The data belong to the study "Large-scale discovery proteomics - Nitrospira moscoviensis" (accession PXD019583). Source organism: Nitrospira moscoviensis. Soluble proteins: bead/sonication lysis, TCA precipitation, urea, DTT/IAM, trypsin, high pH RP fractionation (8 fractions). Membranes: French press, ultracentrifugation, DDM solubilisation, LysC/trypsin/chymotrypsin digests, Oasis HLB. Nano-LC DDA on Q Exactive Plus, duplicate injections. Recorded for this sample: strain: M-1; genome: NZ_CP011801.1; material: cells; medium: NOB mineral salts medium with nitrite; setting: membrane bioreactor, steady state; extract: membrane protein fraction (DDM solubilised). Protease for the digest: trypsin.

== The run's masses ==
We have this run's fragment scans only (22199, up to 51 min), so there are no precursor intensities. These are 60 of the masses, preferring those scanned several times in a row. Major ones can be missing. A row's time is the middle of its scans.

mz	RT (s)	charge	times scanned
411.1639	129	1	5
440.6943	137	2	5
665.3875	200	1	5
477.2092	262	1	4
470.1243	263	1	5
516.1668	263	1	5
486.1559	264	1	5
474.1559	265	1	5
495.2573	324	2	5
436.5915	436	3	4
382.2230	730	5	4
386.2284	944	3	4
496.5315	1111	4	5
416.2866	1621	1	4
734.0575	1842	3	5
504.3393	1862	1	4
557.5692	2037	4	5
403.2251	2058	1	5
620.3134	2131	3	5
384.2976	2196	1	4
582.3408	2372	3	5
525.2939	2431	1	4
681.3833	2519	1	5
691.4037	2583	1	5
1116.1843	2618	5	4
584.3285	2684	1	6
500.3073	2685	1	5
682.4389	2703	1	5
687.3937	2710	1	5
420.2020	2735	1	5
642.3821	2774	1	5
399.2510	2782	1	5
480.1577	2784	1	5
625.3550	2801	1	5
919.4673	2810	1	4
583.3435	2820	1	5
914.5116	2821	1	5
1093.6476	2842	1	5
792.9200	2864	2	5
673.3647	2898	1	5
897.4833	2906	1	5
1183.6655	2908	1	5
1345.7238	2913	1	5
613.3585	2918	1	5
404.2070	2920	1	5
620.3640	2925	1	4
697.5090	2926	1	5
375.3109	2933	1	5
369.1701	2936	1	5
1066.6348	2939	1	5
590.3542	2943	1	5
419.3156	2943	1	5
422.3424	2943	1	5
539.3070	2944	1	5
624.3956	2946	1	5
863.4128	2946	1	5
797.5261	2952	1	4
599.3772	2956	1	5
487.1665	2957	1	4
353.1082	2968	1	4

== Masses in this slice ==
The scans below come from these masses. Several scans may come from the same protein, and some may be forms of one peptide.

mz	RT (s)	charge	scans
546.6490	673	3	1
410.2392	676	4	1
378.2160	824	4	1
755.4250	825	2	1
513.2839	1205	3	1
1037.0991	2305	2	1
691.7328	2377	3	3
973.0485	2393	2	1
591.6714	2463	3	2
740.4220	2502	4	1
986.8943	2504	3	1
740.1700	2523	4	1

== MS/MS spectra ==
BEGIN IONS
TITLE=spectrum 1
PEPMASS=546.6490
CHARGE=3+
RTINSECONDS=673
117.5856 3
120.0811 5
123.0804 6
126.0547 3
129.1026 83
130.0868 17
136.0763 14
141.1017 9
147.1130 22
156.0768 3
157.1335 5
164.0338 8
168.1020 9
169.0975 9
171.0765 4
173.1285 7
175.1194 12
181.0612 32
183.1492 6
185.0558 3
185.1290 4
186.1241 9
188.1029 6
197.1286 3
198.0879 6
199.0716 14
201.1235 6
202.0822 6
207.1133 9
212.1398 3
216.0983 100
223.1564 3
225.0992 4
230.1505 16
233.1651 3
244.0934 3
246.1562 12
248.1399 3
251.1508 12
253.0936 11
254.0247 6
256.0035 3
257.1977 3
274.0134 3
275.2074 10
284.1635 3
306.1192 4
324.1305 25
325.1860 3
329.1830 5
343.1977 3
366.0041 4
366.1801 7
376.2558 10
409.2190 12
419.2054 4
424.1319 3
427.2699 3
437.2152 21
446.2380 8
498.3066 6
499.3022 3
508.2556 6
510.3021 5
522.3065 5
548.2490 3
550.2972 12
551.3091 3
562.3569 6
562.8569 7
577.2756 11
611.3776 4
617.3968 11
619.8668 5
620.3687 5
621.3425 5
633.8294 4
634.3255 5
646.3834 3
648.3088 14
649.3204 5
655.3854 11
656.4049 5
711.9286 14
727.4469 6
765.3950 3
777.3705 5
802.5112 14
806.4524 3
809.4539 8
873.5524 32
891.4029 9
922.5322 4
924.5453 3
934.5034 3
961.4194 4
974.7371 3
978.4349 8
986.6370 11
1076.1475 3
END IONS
Top candidate: SQIADHLAGKAGITKK
Match confidence: 99%
Also possible: nothing close
What each peak is:
147.1130	y1
275.2074	y2
376.2558	y3
617.3968	y6
802.5112	y8
873.5524	y9
986.6370	y10
562.3569	y11(2+)
619.8668	y12(2+)
655.3854	y13(2+)
711.9286	y14(2+)
216.0983	b2
329.1830	b3
765.3950	b7
129.1026	y1-H2O
130.0868	y1-NH3
257.1977	y2-H2O
646.3834	y13-H2O(2+)
198.0879	b2-H2O
199.0716	b2-NH3
188.1029	a2
324.1305	internal-ADH
343.1977	internal-AGIT
366.1801	internal-DHL
437.2152	internal-IADH
562.8569	y11(2+)+i
620.3687	y12(2+)+i

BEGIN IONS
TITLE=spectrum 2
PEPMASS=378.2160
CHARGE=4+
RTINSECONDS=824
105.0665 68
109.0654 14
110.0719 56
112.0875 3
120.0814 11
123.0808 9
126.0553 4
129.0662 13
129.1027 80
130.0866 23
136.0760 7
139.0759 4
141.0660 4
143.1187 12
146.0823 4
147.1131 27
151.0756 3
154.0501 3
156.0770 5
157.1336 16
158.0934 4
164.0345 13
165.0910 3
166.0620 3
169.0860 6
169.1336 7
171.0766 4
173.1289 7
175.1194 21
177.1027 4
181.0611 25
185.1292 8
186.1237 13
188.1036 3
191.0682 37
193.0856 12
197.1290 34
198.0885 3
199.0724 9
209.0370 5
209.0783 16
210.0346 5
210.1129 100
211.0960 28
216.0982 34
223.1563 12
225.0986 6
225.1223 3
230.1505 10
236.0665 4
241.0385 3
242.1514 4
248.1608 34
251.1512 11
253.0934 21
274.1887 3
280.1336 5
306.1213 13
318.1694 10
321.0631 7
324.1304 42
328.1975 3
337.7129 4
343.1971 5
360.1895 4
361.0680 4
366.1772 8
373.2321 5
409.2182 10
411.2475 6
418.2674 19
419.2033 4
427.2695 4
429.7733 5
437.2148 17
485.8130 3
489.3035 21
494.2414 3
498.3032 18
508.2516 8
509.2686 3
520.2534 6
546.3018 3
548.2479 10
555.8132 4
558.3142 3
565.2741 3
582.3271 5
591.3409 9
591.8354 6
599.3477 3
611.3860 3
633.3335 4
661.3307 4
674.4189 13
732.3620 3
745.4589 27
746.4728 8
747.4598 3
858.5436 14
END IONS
Compared with scan 1, the neutral mass is about 128.09 Da lighter. Recurring here: scan 1's b2 and y1. Moved by the same mass: that scan's y3 to 248.1608 (y2 here), y6 to 489.3035 (y5 here), y8 to 674.4189 (y7 here), y9 to 745.4589 (y8 here), y10 to 858.5436 (y9 here).
Top candidate: SQIADHLAGKAGITK
Match confidence: 99%
Also possible: nothing close
What each peak is:
147.1131	y1
248.1608	y2
418.2674	y4
489.3035	y5
674.4189	y7
337.7129	y7(2+)
745.4589	y8
373.2321	y8(2+)
858.5436	y9
429.7733	y9(2+)
498.3032	y10(2+)
555.8132	y11(2+)
591.3409	y12(2+)
216.0982	b2
129.1027	y1-H2O
130.0866	y1-NH3
230.1505	y2-H2O
582.3271	y12-H2O(2+)
198.0885	b2-H2O
199.0724	b2-NH3
188.1036	a2
242.1514	internal-LAG
324.1304	internal-ADH
328.1975	internal-AGKA
343.1971	internal-AGIT
366.1772	internal-DHL
437.2148	internal-IADH
110.0719	imm. H

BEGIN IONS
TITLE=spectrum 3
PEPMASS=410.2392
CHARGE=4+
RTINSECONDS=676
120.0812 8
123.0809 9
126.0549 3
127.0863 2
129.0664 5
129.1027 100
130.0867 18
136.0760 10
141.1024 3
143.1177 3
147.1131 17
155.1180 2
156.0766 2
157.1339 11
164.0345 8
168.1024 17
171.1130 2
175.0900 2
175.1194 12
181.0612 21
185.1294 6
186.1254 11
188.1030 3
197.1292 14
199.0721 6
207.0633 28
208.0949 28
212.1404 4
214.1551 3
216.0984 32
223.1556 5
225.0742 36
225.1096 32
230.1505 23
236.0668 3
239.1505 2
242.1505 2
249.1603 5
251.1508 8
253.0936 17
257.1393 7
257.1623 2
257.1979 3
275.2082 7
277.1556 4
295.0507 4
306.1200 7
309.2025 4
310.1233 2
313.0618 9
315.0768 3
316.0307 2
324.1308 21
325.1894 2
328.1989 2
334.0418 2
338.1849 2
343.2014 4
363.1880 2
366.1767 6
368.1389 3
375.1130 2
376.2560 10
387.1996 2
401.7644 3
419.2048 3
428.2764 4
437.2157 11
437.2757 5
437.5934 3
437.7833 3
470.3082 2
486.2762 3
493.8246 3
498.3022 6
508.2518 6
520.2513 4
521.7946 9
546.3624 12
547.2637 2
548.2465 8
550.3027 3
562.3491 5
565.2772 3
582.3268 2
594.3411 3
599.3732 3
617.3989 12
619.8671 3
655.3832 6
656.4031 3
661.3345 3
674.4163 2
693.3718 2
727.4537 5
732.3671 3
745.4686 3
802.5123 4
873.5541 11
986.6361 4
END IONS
The same neutral mass as scan 1, in a different charge state and at about the same time. Shared peaks include that scan's y3, y6, y8, y9, y10, y11(2+), y12(2+) and y13(2+).
Top candidate: SQIADHLAGKAGITKK
Match confidence: 99%
Also possible: nothing close
What each peak is:
147.1131	y1
275.2082	y2
376.2560	y3
546.3624	y5
617.3989	y6
309.2025	y6(2+)
802.5123	y8
401.7644	y8(2+)
873.5541	y9
437.2757	y9(2+)
986.6361	y10
493.8246	y10(2+)
562.3491	y11(2+)
619.8671	y12(2+)
655.3832	y13(2+)
216.0984	b2
129.1027	y1-H2O
130.0867	y1-NH3
257.1979	y2-H2O
428.2764	y9-H2O(2+)
199.0721	b2-NH3
188.1030	a2
242.1505	internal-LAG
257.1623	internal-AGK
324.1308	internal-ADH
328.1989	internal-AGKA
366.1767	internal-DHL
437.2157	internal-IADH

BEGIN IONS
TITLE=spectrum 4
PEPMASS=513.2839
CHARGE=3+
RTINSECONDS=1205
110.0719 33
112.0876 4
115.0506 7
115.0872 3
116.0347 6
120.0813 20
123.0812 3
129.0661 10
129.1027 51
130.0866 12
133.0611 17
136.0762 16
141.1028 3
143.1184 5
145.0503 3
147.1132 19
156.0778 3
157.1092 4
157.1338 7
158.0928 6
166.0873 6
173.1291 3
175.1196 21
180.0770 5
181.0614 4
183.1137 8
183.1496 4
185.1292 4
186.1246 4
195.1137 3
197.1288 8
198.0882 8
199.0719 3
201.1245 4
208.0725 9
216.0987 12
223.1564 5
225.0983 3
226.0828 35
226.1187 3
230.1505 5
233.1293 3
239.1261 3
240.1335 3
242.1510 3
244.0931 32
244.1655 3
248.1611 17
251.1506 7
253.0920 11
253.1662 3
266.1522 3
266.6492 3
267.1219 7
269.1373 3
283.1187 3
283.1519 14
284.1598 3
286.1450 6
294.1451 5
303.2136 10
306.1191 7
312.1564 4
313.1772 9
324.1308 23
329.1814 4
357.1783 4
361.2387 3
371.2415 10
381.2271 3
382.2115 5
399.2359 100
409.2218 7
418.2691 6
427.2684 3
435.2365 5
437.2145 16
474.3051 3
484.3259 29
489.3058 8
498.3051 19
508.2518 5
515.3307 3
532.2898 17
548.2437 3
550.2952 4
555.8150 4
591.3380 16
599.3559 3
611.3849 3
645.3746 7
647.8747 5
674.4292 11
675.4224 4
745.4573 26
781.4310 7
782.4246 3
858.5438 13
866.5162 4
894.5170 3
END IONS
Relative to scan 2, the neutral mass is about 27.99 Da heavier. The peaks in common include that scan's y4, y5, y7, y8, y9, y10(2+), y11(2+) and y12(2+). Shifted by that mass: scan 2's b2 to 244.0931.
Top candidate: [Formyl]-SQIADHLAGKAGITK
Match confidence: 90%
Also possible: nothing close
What each peak is:
147.1132	y1
248.1611	y2
418.2691	y4
489.3058	y5
674.4292	y7
745.4573	y8
858.5438	y9
498.3051	y10(2+)
555.8150	y11(2+)
591.3380	y12(2+)
647.8747	y13(2+)
116.0347	b1
244.0931	b2
357.1783	b3
129.1027	y1-H2O
130.0866	y1-NH3
230.1505	y2-H2O
201.1245	y4-NH3(2+)
226.0828	b2-H2O
216.0987	a2
329.1814	a3
242.1510	internal-LAG
324.1308	internal-ADH
437.2145	internal-IADH
110.0719	imm. H

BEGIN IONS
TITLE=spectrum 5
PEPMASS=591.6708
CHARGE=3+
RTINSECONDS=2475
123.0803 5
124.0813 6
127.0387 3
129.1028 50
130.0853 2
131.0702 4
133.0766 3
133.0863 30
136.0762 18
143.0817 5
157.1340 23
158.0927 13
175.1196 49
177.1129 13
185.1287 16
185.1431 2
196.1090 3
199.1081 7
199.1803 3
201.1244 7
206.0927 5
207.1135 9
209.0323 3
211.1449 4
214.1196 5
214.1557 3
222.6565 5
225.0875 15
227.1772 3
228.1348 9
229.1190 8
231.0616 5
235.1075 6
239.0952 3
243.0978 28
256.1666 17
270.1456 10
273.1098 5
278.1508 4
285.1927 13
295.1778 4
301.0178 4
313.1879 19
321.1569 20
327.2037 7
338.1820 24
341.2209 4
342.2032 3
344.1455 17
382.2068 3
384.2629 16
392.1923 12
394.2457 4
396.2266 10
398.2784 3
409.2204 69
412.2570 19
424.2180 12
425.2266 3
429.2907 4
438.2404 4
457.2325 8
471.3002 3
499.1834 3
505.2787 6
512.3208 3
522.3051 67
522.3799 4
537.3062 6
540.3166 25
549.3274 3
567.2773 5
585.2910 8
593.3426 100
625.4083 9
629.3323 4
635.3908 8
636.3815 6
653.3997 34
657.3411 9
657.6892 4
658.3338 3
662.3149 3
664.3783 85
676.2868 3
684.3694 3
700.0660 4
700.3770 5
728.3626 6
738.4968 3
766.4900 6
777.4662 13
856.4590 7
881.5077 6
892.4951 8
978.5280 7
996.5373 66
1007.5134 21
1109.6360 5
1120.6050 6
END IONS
Top candidate: [Formyl]-KGVVQILDDLAALAYR
Match confidence: 75%
Also possible: none of these, probability 25%
What each peak is:
175.1196	y1
338.1820	y2
409.2204	y3
522.3051	y4
593.3426	y5
664.3783	y6
777.4662	y7
892.4951	y8
1007.5134	y9
1120.6050	y10
214.1196	b2
313.1879	b3
412.2570	b4
540.3166	b5
653.3997	b6
327.2037	b6(2+)
766.4900	b7
881.5077	b8
996.5373	b9
158.0927	y1-NH3
321.1569	y2-NH3
392.1923	y3-NH3
505.2787	y4-NH3
438.2404	y8-NH3(2+)
196.1090	b2-H2O
295.1778	b3-H2O
394.2457	b4-H2O
635.3908	b6-H2O
978.5280	b9-H2O
129.1028	a1
285.1927	a3
384.2629	a4
512.3208	a5
625.4083	a6
143.0817	internal-AA
157.1340	internal-LA-CO
185.1287	internal-LA
199.1803	internal-IL-CO
201.1244	internal-LD-CO
207.1135	internal-AY-CO
227.1772	internal-IL
228.1348	internal-VQ
229.1190	internal-LD
231.0616	internal-DD
235.1075	internal-AY
256.1666	internal-GVV
341.2209	internal-VQI
342.2032	internal-ILD
344.1455	internal-LDD
457.2325	internal-ILDD
136.0762	imm. Y

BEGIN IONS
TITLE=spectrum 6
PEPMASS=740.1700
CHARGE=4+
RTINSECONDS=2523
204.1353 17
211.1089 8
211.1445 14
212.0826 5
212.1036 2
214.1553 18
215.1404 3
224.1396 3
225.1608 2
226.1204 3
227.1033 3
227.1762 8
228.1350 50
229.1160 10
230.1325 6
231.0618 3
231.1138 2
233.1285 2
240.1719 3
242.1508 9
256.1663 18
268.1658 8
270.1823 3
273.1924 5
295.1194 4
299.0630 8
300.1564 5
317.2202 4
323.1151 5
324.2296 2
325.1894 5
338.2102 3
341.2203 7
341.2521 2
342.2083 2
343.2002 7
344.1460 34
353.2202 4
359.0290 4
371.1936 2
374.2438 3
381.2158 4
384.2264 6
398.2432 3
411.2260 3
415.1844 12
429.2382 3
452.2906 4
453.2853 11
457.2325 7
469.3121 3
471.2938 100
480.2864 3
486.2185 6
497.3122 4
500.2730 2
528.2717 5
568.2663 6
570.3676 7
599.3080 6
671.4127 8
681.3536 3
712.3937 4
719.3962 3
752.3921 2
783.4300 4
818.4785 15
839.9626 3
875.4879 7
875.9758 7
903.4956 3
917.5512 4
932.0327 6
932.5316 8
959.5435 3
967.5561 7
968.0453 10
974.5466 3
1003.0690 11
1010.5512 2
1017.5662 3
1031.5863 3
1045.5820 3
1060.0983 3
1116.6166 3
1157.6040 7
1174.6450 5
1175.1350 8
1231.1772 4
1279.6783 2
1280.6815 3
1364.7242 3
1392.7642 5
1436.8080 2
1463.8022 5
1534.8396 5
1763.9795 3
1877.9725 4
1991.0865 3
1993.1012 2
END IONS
Top candidate: GVVQILDDLAALAYREAKNVFTVPGIGK
Match confidence: 99%
Also possible: nothing close
What each peak is:
204.1353	y2
317.2202	y3
374.2438	y4
471.2938	y5
570.3676	y6
671.4127	y7
818.4785	y8
917.5512	y9
1031.5863	y10
839.9626	y15(2+)
875.4879	y16(2+)
932.0327	y17(2+)
967.5561	y18(2+)
1003.0690	y19(2+)
1174.6450	y22(2+)
783.4300	y22(3+)
1231.1772	y23(2+)
256.1663	b3
384.2264	b4
497.3122	b5
1392.7642	y26-NH3(2+)
480.2864	b5-NH3
469.3121	a5
228.1350	internal-GIG
268.1658	internal-PGI
300.1564	internal-DLA
325.1894	internal-PGIG
341.2203	internal-VQI
344.1460	internal-LDD
371.1936	internal-DLAA
415.1844	internal-DDLA
457.2325	internal-ILDD
932.5316	y17(2+)+i

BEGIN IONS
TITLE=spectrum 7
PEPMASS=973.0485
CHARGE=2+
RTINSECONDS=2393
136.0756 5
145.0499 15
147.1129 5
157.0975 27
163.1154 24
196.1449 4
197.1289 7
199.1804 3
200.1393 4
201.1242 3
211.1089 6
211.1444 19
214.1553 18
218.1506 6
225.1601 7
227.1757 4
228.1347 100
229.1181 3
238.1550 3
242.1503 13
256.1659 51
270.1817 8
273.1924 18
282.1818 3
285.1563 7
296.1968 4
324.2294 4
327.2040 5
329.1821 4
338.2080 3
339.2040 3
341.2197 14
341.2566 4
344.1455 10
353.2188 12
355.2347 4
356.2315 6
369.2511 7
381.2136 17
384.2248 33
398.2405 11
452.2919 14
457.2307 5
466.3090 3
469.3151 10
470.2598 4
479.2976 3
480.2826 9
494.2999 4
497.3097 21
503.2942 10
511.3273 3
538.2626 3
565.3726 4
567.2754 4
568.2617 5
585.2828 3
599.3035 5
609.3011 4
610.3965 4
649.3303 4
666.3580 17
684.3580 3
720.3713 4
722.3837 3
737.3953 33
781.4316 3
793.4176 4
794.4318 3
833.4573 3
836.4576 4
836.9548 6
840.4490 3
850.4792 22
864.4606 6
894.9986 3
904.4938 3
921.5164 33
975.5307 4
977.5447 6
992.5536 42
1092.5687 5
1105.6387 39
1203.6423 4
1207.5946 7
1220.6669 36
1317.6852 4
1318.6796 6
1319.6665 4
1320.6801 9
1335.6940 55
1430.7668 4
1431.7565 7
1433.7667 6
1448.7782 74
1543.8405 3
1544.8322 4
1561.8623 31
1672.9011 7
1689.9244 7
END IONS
Relative to scan 6, this peptide measures about 1012.57 Da lighter. Recurring here: that scan's b3, b4 and b5.
Top candidate: GVVQILDDLAALAYREAK
Match confidence: 99%
Also possible: nothing close
What each peak is:
147.1129	y1
218.1506	y2
503.2942	y4
666.3580	y5
737.3953	y6
850.4792	y7
921.5164	y8
992.5536	y9
1105.6387	y10
1220.6669	y11
1335.6940	y12
1448.7782	y13
1561.8623	y14
781.4316	y14(2+)
1689.9244	y15
894.9986	y16(2+)
157.0975	b2
256.1659	b3
384.2248	b4
497.3097	b5
610.3965	b6
840.4490	b8
200.1393	y2-H2O
201.1242	y2-NH3
329.1821	y3-H2O
649.3303	y5-NH3
720.3713	y6-NH3
833.4573	y7-NH3
904.4938	y8-NH3
975.5307	y9-NH3
1203.6423	y11-NH3
1317.6852	y12-H2O
1430.7668	y13-H2O
1431.7565	y13-NH3
1543.8405	y14-H2O
1544.8322	y14-NH3
1672.9011	y15-NH3
836.4576	y15-H2O(2+)
836.9548	y15-NH3(2+)
238.1550	b3-H2O
479.2976	b5-H2O
480.2826	b5-NH3
356.2315	a4
469.3151	a5
199.1804	internal-IL-CO
214.1553	internal-QI-CO
227.1757	internal-IL
228.1347	internal-VQ
229.1181	internal-LD
242.1503	internal-QI
327.2040	internal-VVQ
341.2197	internal-VQI
344.1455	internal-LDD
355.2347	internal-QIL
369.2511	internal-LAAL
457.2307	internal-ILDD
470.2598	internal-QILD
136.0756	imm. Y
1318.6796	y12-H2O+i

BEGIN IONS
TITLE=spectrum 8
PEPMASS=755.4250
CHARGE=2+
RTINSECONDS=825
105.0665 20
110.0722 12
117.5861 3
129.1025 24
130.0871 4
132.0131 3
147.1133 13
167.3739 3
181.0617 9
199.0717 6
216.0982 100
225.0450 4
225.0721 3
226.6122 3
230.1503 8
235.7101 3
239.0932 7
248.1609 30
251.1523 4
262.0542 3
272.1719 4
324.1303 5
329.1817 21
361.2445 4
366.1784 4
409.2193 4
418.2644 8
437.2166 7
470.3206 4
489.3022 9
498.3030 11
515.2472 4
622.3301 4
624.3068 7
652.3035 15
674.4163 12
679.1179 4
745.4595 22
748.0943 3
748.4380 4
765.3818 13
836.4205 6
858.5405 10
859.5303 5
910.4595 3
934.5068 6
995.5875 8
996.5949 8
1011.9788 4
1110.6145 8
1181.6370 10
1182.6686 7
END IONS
Same neutral mass as scan 2, in a different charge state and at about the same time. The peaks in common include that scan's y1, y2, y4, y5, y7, y8, y9 and y10(2+).
Top candidate: SQIADHLAGKAGITK
Match confidence: 99%
Also possible: nothing close
What each peak is:
147.1133	y1
248.1609	y2
361.2445	y3
418.2644	y4
489.3022	y5
674.4163	y7
745.4595	y8
858.5405	y9
995.5875	y10
498.3030	y10(2+)
1110.6145	y11
216.0982	b2
329.1817	b3
515.2472	b5
652.3035	b6
765.3818	b7
836.4205	b8
129.1025	y1-H2O
130.0871	y1-NH3
230.1503	y2-H2O
199.0717	b2-NH3
624.3068	a6
251.1523	internal-HL
324.1303	internal-ADH
366.1784	internal-DHL
437.2166	internal-IADH
110.0722	imm. H
996.5949	y10+i

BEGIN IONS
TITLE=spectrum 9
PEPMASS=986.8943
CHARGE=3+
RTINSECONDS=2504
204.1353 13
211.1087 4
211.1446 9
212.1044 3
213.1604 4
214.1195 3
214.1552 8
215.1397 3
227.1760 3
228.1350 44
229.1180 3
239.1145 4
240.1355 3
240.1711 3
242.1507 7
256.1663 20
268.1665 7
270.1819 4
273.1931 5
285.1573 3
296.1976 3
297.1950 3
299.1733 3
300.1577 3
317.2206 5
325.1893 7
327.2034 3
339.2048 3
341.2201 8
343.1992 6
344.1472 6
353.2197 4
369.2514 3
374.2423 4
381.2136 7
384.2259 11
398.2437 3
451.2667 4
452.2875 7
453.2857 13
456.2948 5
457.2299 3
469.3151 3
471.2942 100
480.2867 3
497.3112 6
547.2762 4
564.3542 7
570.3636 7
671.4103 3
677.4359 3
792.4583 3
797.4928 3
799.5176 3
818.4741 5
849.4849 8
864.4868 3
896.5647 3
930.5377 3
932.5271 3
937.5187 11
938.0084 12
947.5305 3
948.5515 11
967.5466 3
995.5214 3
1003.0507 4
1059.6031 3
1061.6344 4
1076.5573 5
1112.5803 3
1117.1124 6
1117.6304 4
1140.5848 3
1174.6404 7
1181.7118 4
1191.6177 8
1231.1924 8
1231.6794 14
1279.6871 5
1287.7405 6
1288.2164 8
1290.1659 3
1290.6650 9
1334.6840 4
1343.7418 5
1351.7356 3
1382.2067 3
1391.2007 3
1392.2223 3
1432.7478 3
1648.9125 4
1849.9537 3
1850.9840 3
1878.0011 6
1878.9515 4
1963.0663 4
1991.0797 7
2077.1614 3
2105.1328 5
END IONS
Top candidate: GVVQILDDLAALAYREAKNVFTVPGIGK via the M+1 peak
Match confidence: 98%
Also possible: nothing close
What each peak is:
204.1353	y2
317.2206	y3
374.2423	y4
471.2942	y5
570.3636	y6
671.4103	y7
818.4741	y8
967.5466	y18(2+)
1059.6031	y20(2+)
1117.1124	y21(2+)
1174.6404	y22(2+)
1231.1924	y23(2+)
1287.7405	y24(2+)
1351.7356	y25(2+)
256.1663	b3
384.2259	b4
497.3112	b5
864.4868	b16(2+)
327.2034	y7-H2O(2+)
480.2867	b5-NH3
469.3151	a5
228.1350	internal-GIG
268.1665	internal-PGI
300.1577	internal-DLA
325.1893	internal-PGIG
341.2201	internal-VQI
344.1472	internal-LDD
369.2514	internal-LAAL
457.2299	internal-ILDD

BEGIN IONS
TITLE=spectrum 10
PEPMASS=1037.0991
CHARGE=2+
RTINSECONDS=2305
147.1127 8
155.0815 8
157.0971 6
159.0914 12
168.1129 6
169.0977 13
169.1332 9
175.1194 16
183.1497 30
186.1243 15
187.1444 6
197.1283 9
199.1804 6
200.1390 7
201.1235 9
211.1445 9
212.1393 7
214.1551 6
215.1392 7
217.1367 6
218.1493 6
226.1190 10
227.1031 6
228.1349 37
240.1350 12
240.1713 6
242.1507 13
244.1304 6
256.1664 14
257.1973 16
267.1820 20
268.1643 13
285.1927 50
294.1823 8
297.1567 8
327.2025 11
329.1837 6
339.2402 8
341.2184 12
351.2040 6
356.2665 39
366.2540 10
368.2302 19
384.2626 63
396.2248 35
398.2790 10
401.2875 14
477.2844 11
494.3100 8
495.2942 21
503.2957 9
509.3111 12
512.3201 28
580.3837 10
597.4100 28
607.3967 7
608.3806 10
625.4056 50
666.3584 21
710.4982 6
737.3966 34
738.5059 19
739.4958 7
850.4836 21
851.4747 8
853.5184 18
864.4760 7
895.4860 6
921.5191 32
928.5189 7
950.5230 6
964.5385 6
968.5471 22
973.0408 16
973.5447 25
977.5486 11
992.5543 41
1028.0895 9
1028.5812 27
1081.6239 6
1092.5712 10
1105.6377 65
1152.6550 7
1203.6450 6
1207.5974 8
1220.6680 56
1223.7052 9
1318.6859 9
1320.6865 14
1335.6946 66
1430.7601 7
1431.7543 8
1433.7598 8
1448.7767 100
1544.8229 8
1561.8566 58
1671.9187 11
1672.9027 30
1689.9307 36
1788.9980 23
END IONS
Compared with scan 7, this peptide measures about 128.10 Da heavier. The peaks in common include that scan's y8, y9, y10, y11, y12, y13, y14 and y15. Moved by the same mass: scan 7's b2 to 285.1927 (b3 here), b3 to 384.2626 (b4 here), b4 to 512.3201 (b5 here), b5 to 625.4056 (b6 here), b8 to 968.5471 (b9 here).
Top candidate: KGVVQILDDLAALAYREAK
Match confidence: 90%
Also possible: nothing close
What each peak is:
147.1127	y1
218.1493	y2
503.2957	y4
666.3584	y5
737.3966	y6
850.4836	y7
921.5191	y8
992.5543	y9
1105.6377	y10
1220.6680	y11
1335.6946	y12
1448.7767	y13
1561.8566	y14
1689.9307	y15
1788.9980	y16
973.0408	y18(2+)
186.1243	b2
285.1927	b3
384.2626	b4
512.3201	b5
625.4056	b6
853.5184	b8
968.5471	b9
1081.6239	b10
1152.6550	b11
1223.7052	b12
928.5189	b17(2+)
200.1390	y2-H2O
201.1235	y2-NH3
329.1837	y3-H2O
1203.6450	y11-NH3
1430.7601	y13-H2O
1431.7543	y13-NH3
1544.8229	y14-NH3
1671.9187	y15-H2O
1672.9027	y15-NH3
964.5385	y18-NH3(2+)
168.1129	b2-H2O
169.0977	b2-NH3
267.1820	b3-H2O
268.1643	b3-NH3
366.2540	b4-H2O
494.3100	b5-H2O
495.2942	b5-NH3
607.3967	b6-H2O
608.3806	b6-NH3
950.5230	b9-H2O
257.1973	a3
356.2665	a4
597.4100	a6
1028.0895	prec-H2O(2+)
1028.5812	prec-NH3(2+)
157.0971	internal-GV
214.1551	internal-QI-CO
228.1349	internal-VQ
242.1507	internal-QI
256.1664	internal-GVV
327.2025	internal-VVQ
341.2184	internal-VQI
973.5447	y18(2+)+i

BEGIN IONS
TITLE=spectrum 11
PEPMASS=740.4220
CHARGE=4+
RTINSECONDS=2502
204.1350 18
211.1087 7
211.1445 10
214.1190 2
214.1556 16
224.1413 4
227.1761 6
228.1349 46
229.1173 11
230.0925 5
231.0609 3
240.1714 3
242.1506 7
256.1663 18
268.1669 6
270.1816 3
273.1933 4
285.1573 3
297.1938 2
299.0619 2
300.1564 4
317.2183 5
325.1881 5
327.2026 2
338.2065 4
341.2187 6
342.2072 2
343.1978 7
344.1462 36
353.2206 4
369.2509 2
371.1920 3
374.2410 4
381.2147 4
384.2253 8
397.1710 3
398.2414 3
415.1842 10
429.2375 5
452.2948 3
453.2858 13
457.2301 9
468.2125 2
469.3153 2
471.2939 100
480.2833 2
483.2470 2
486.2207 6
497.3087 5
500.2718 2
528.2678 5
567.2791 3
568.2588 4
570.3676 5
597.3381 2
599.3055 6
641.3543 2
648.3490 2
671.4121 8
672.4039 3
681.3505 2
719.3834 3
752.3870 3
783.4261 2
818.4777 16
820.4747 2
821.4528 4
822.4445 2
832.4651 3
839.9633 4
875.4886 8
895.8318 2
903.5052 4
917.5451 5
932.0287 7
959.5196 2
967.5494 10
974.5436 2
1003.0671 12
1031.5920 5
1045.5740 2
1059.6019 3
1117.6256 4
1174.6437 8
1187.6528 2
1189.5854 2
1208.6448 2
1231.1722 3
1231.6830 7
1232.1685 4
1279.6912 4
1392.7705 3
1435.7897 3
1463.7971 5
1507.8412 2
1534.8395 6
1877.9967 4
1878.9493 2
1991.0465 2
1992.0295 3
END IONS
Top candidate: GVVQILDDLAALAYREAKNVFTVPGIGK via the M+1 peak
Match confidence: 99%
Also possible: nothing close
What each peak is:
204.1350	y2
317.2183	y3
374.2410	y4
471.2939	y5
570.3676	y6
671.4121	y7
818.4777	y8
917.5451	y9
1031.5920	y10
839.9633	y15(2+)
875.4886	y16(2+)
932.0287	y17(2+)
967.5494	y18(2+)
1003.0671	y19(2+)
1059.6019	y20(2+)
1174.6437	y22(2+)
783.4261	y22(3+)
1231.1722	y23(2+)
256.1663	b3
384.2253	b4
497.3087	b5
327.2026	y7-H2O(2+)
1392.7705	y26-NH3(2+)
480.2833	b5-NH3
822.4445	b8-H2O
469.3153	a5
214.1190	internal-NV
214.1556	internal-QI-CO
227.1761	internal-IL
228.1349	internal-VQ
229.1173	internal-LD
231.0609	internal-DD
242.1506	internal-QI
268.1669	internal-PGI
300.1564	internal-DLA
325.1881	internal-PGIG
341.2187	internal-VQI
344.1462	internal-LDD
369.2509	internal-LAAL
371.1920	internal-DLAA
415.1842	internal-DDLA
457.2301	internal-ILDD
1231.6830	y23(2+)+i

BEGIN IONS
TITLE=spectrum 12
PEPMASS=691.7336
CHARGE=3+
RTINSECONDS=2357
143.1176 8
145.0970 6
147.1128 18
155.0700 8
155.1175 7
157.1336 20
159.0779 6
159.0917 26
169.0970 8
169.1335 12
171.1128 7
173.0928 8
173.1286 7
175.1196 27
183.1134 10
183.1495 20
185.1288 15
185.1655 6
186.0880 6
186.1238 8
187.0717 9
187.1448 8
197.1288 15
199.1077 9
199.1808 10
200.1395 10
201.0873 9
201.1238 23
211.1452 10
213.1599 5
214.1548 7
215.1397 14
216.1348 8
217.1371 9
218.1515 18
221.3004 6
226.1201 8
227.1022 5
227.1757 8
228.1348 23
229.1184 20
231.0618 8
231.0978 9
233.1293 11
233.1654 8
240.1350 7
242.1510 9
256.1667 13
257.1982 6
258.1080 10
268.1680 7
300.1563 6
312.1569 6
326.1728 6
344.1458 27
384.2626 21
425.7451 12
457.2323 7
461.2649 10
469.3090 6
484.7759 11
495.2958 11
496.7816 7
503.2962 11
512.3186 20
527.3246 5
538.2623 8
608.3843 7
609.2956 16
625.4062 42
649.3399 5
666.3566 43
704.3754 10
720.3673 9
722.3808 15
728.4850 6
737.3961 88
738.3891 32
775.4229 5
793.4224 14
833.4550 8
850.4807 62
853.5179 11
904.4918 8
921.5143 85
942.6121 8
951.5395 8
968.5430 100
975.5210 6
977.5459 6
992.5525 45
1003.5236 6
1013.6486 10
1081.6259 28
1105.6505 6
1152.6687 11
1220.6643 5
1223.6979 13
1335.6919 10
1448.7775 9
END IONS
Same neutral mass as scan 10, in a different charge state. Recurring here: that scan's y6, y7, y8, y9, y10, y11, y12 and y13.
Top candidate: KGVVQILDDLAALAYREAK
Match confidence: 99%
Also possible: nothing close
What each peak is:
147.1128	y1
218.1515	y2
503.2962	y4
666.3566	y5
737.3961	y6
850.4807	y7
425.7451	y7(2+)
921.5143	y8
461.2649	y8(2+)
992.5525	y9
496.7816	y9(2+)
1105.6505	y10
1220.6643	y11
1335.6919	y12
1448.7775	y13
186.1238	b2
384.2626	b4
512.3186	b5
625.4062	b6
853.5179	b8
968.5430	b9
484.7759	b9(2+)
1081.6259	b10
1152.6687	b11
1223.6979	b12
200.1395	y2-H2O
201.1238	y2-NH3
649.3399	y5-NH3
720.3673	y6-NH3
833.4550	y7-NH3
904.4918	y8-NH3
975.5210	y9-NH3
169.0970	b2-NH3
268.1680	b3-NH3
495.2958	b5-NH3
608.3843	b6-NH3
257.1982	a3
157.1336	internal-LA-CO
173.0928	internal-EA-CO
185.1288	internal-LA
199.1808	internal-IL-CO
201.0873	internal-EA
214.1548	internal-QI-CO
227.1757	internal-IL
228.1348	internal-VQ
229.1184	internal-LD
231.0618	internal-DD
242.1510	internal-QI
256.1667	internal-GVV
300.1563	internal-DLA
344.1458	internal-LDD
457.2323	internal-ILDD

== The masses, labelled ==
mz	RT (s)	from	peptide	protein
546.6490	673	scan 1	SQIADHLAGKAGITKK	hupB
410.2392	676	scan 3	SQIADHLAGKAGITKK	hupB
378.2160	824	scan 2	SQIADHLAGKAGITK	hupB
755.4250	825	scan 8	SQIADHLAGKAGITK	hupB
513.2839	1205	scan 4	[Formyl]-SQIADHLAGKAGITK	hupB
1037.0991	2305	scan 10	KGVVQILDDLAALAYREAK	hupB
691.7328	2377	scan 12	KGVVQILDDLAALAYREAK	hupB
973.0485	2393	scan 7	GVVQILDDLAALAYREAK	hupB
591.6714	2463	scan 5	[Formyl]-KGVVQILDDLAALAYR (uncertain)	hupB, if the peptide is right
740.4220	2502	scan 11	GVVQILDDLAALAYREAKNVFTVPGIGK via the M+1 peak	hupB
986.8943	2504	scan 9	GVVQILDDLAALAYREAKNVFTVPGIGK via the M+1 peak	hupB
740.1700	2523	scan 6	GVVQILDDLAALAYREAKNVFTVPGIGK	hupB

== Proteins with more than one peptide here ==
- Scans 1, 2, 3, 4, 6, 7, 8, 9, 10, 11 and 12: 5 peptides of Viral histone-like protein (hupB, A0A0K2GIF8). These scans cover residues 8-51 of its 96 residues. Scan 5 may belong here too.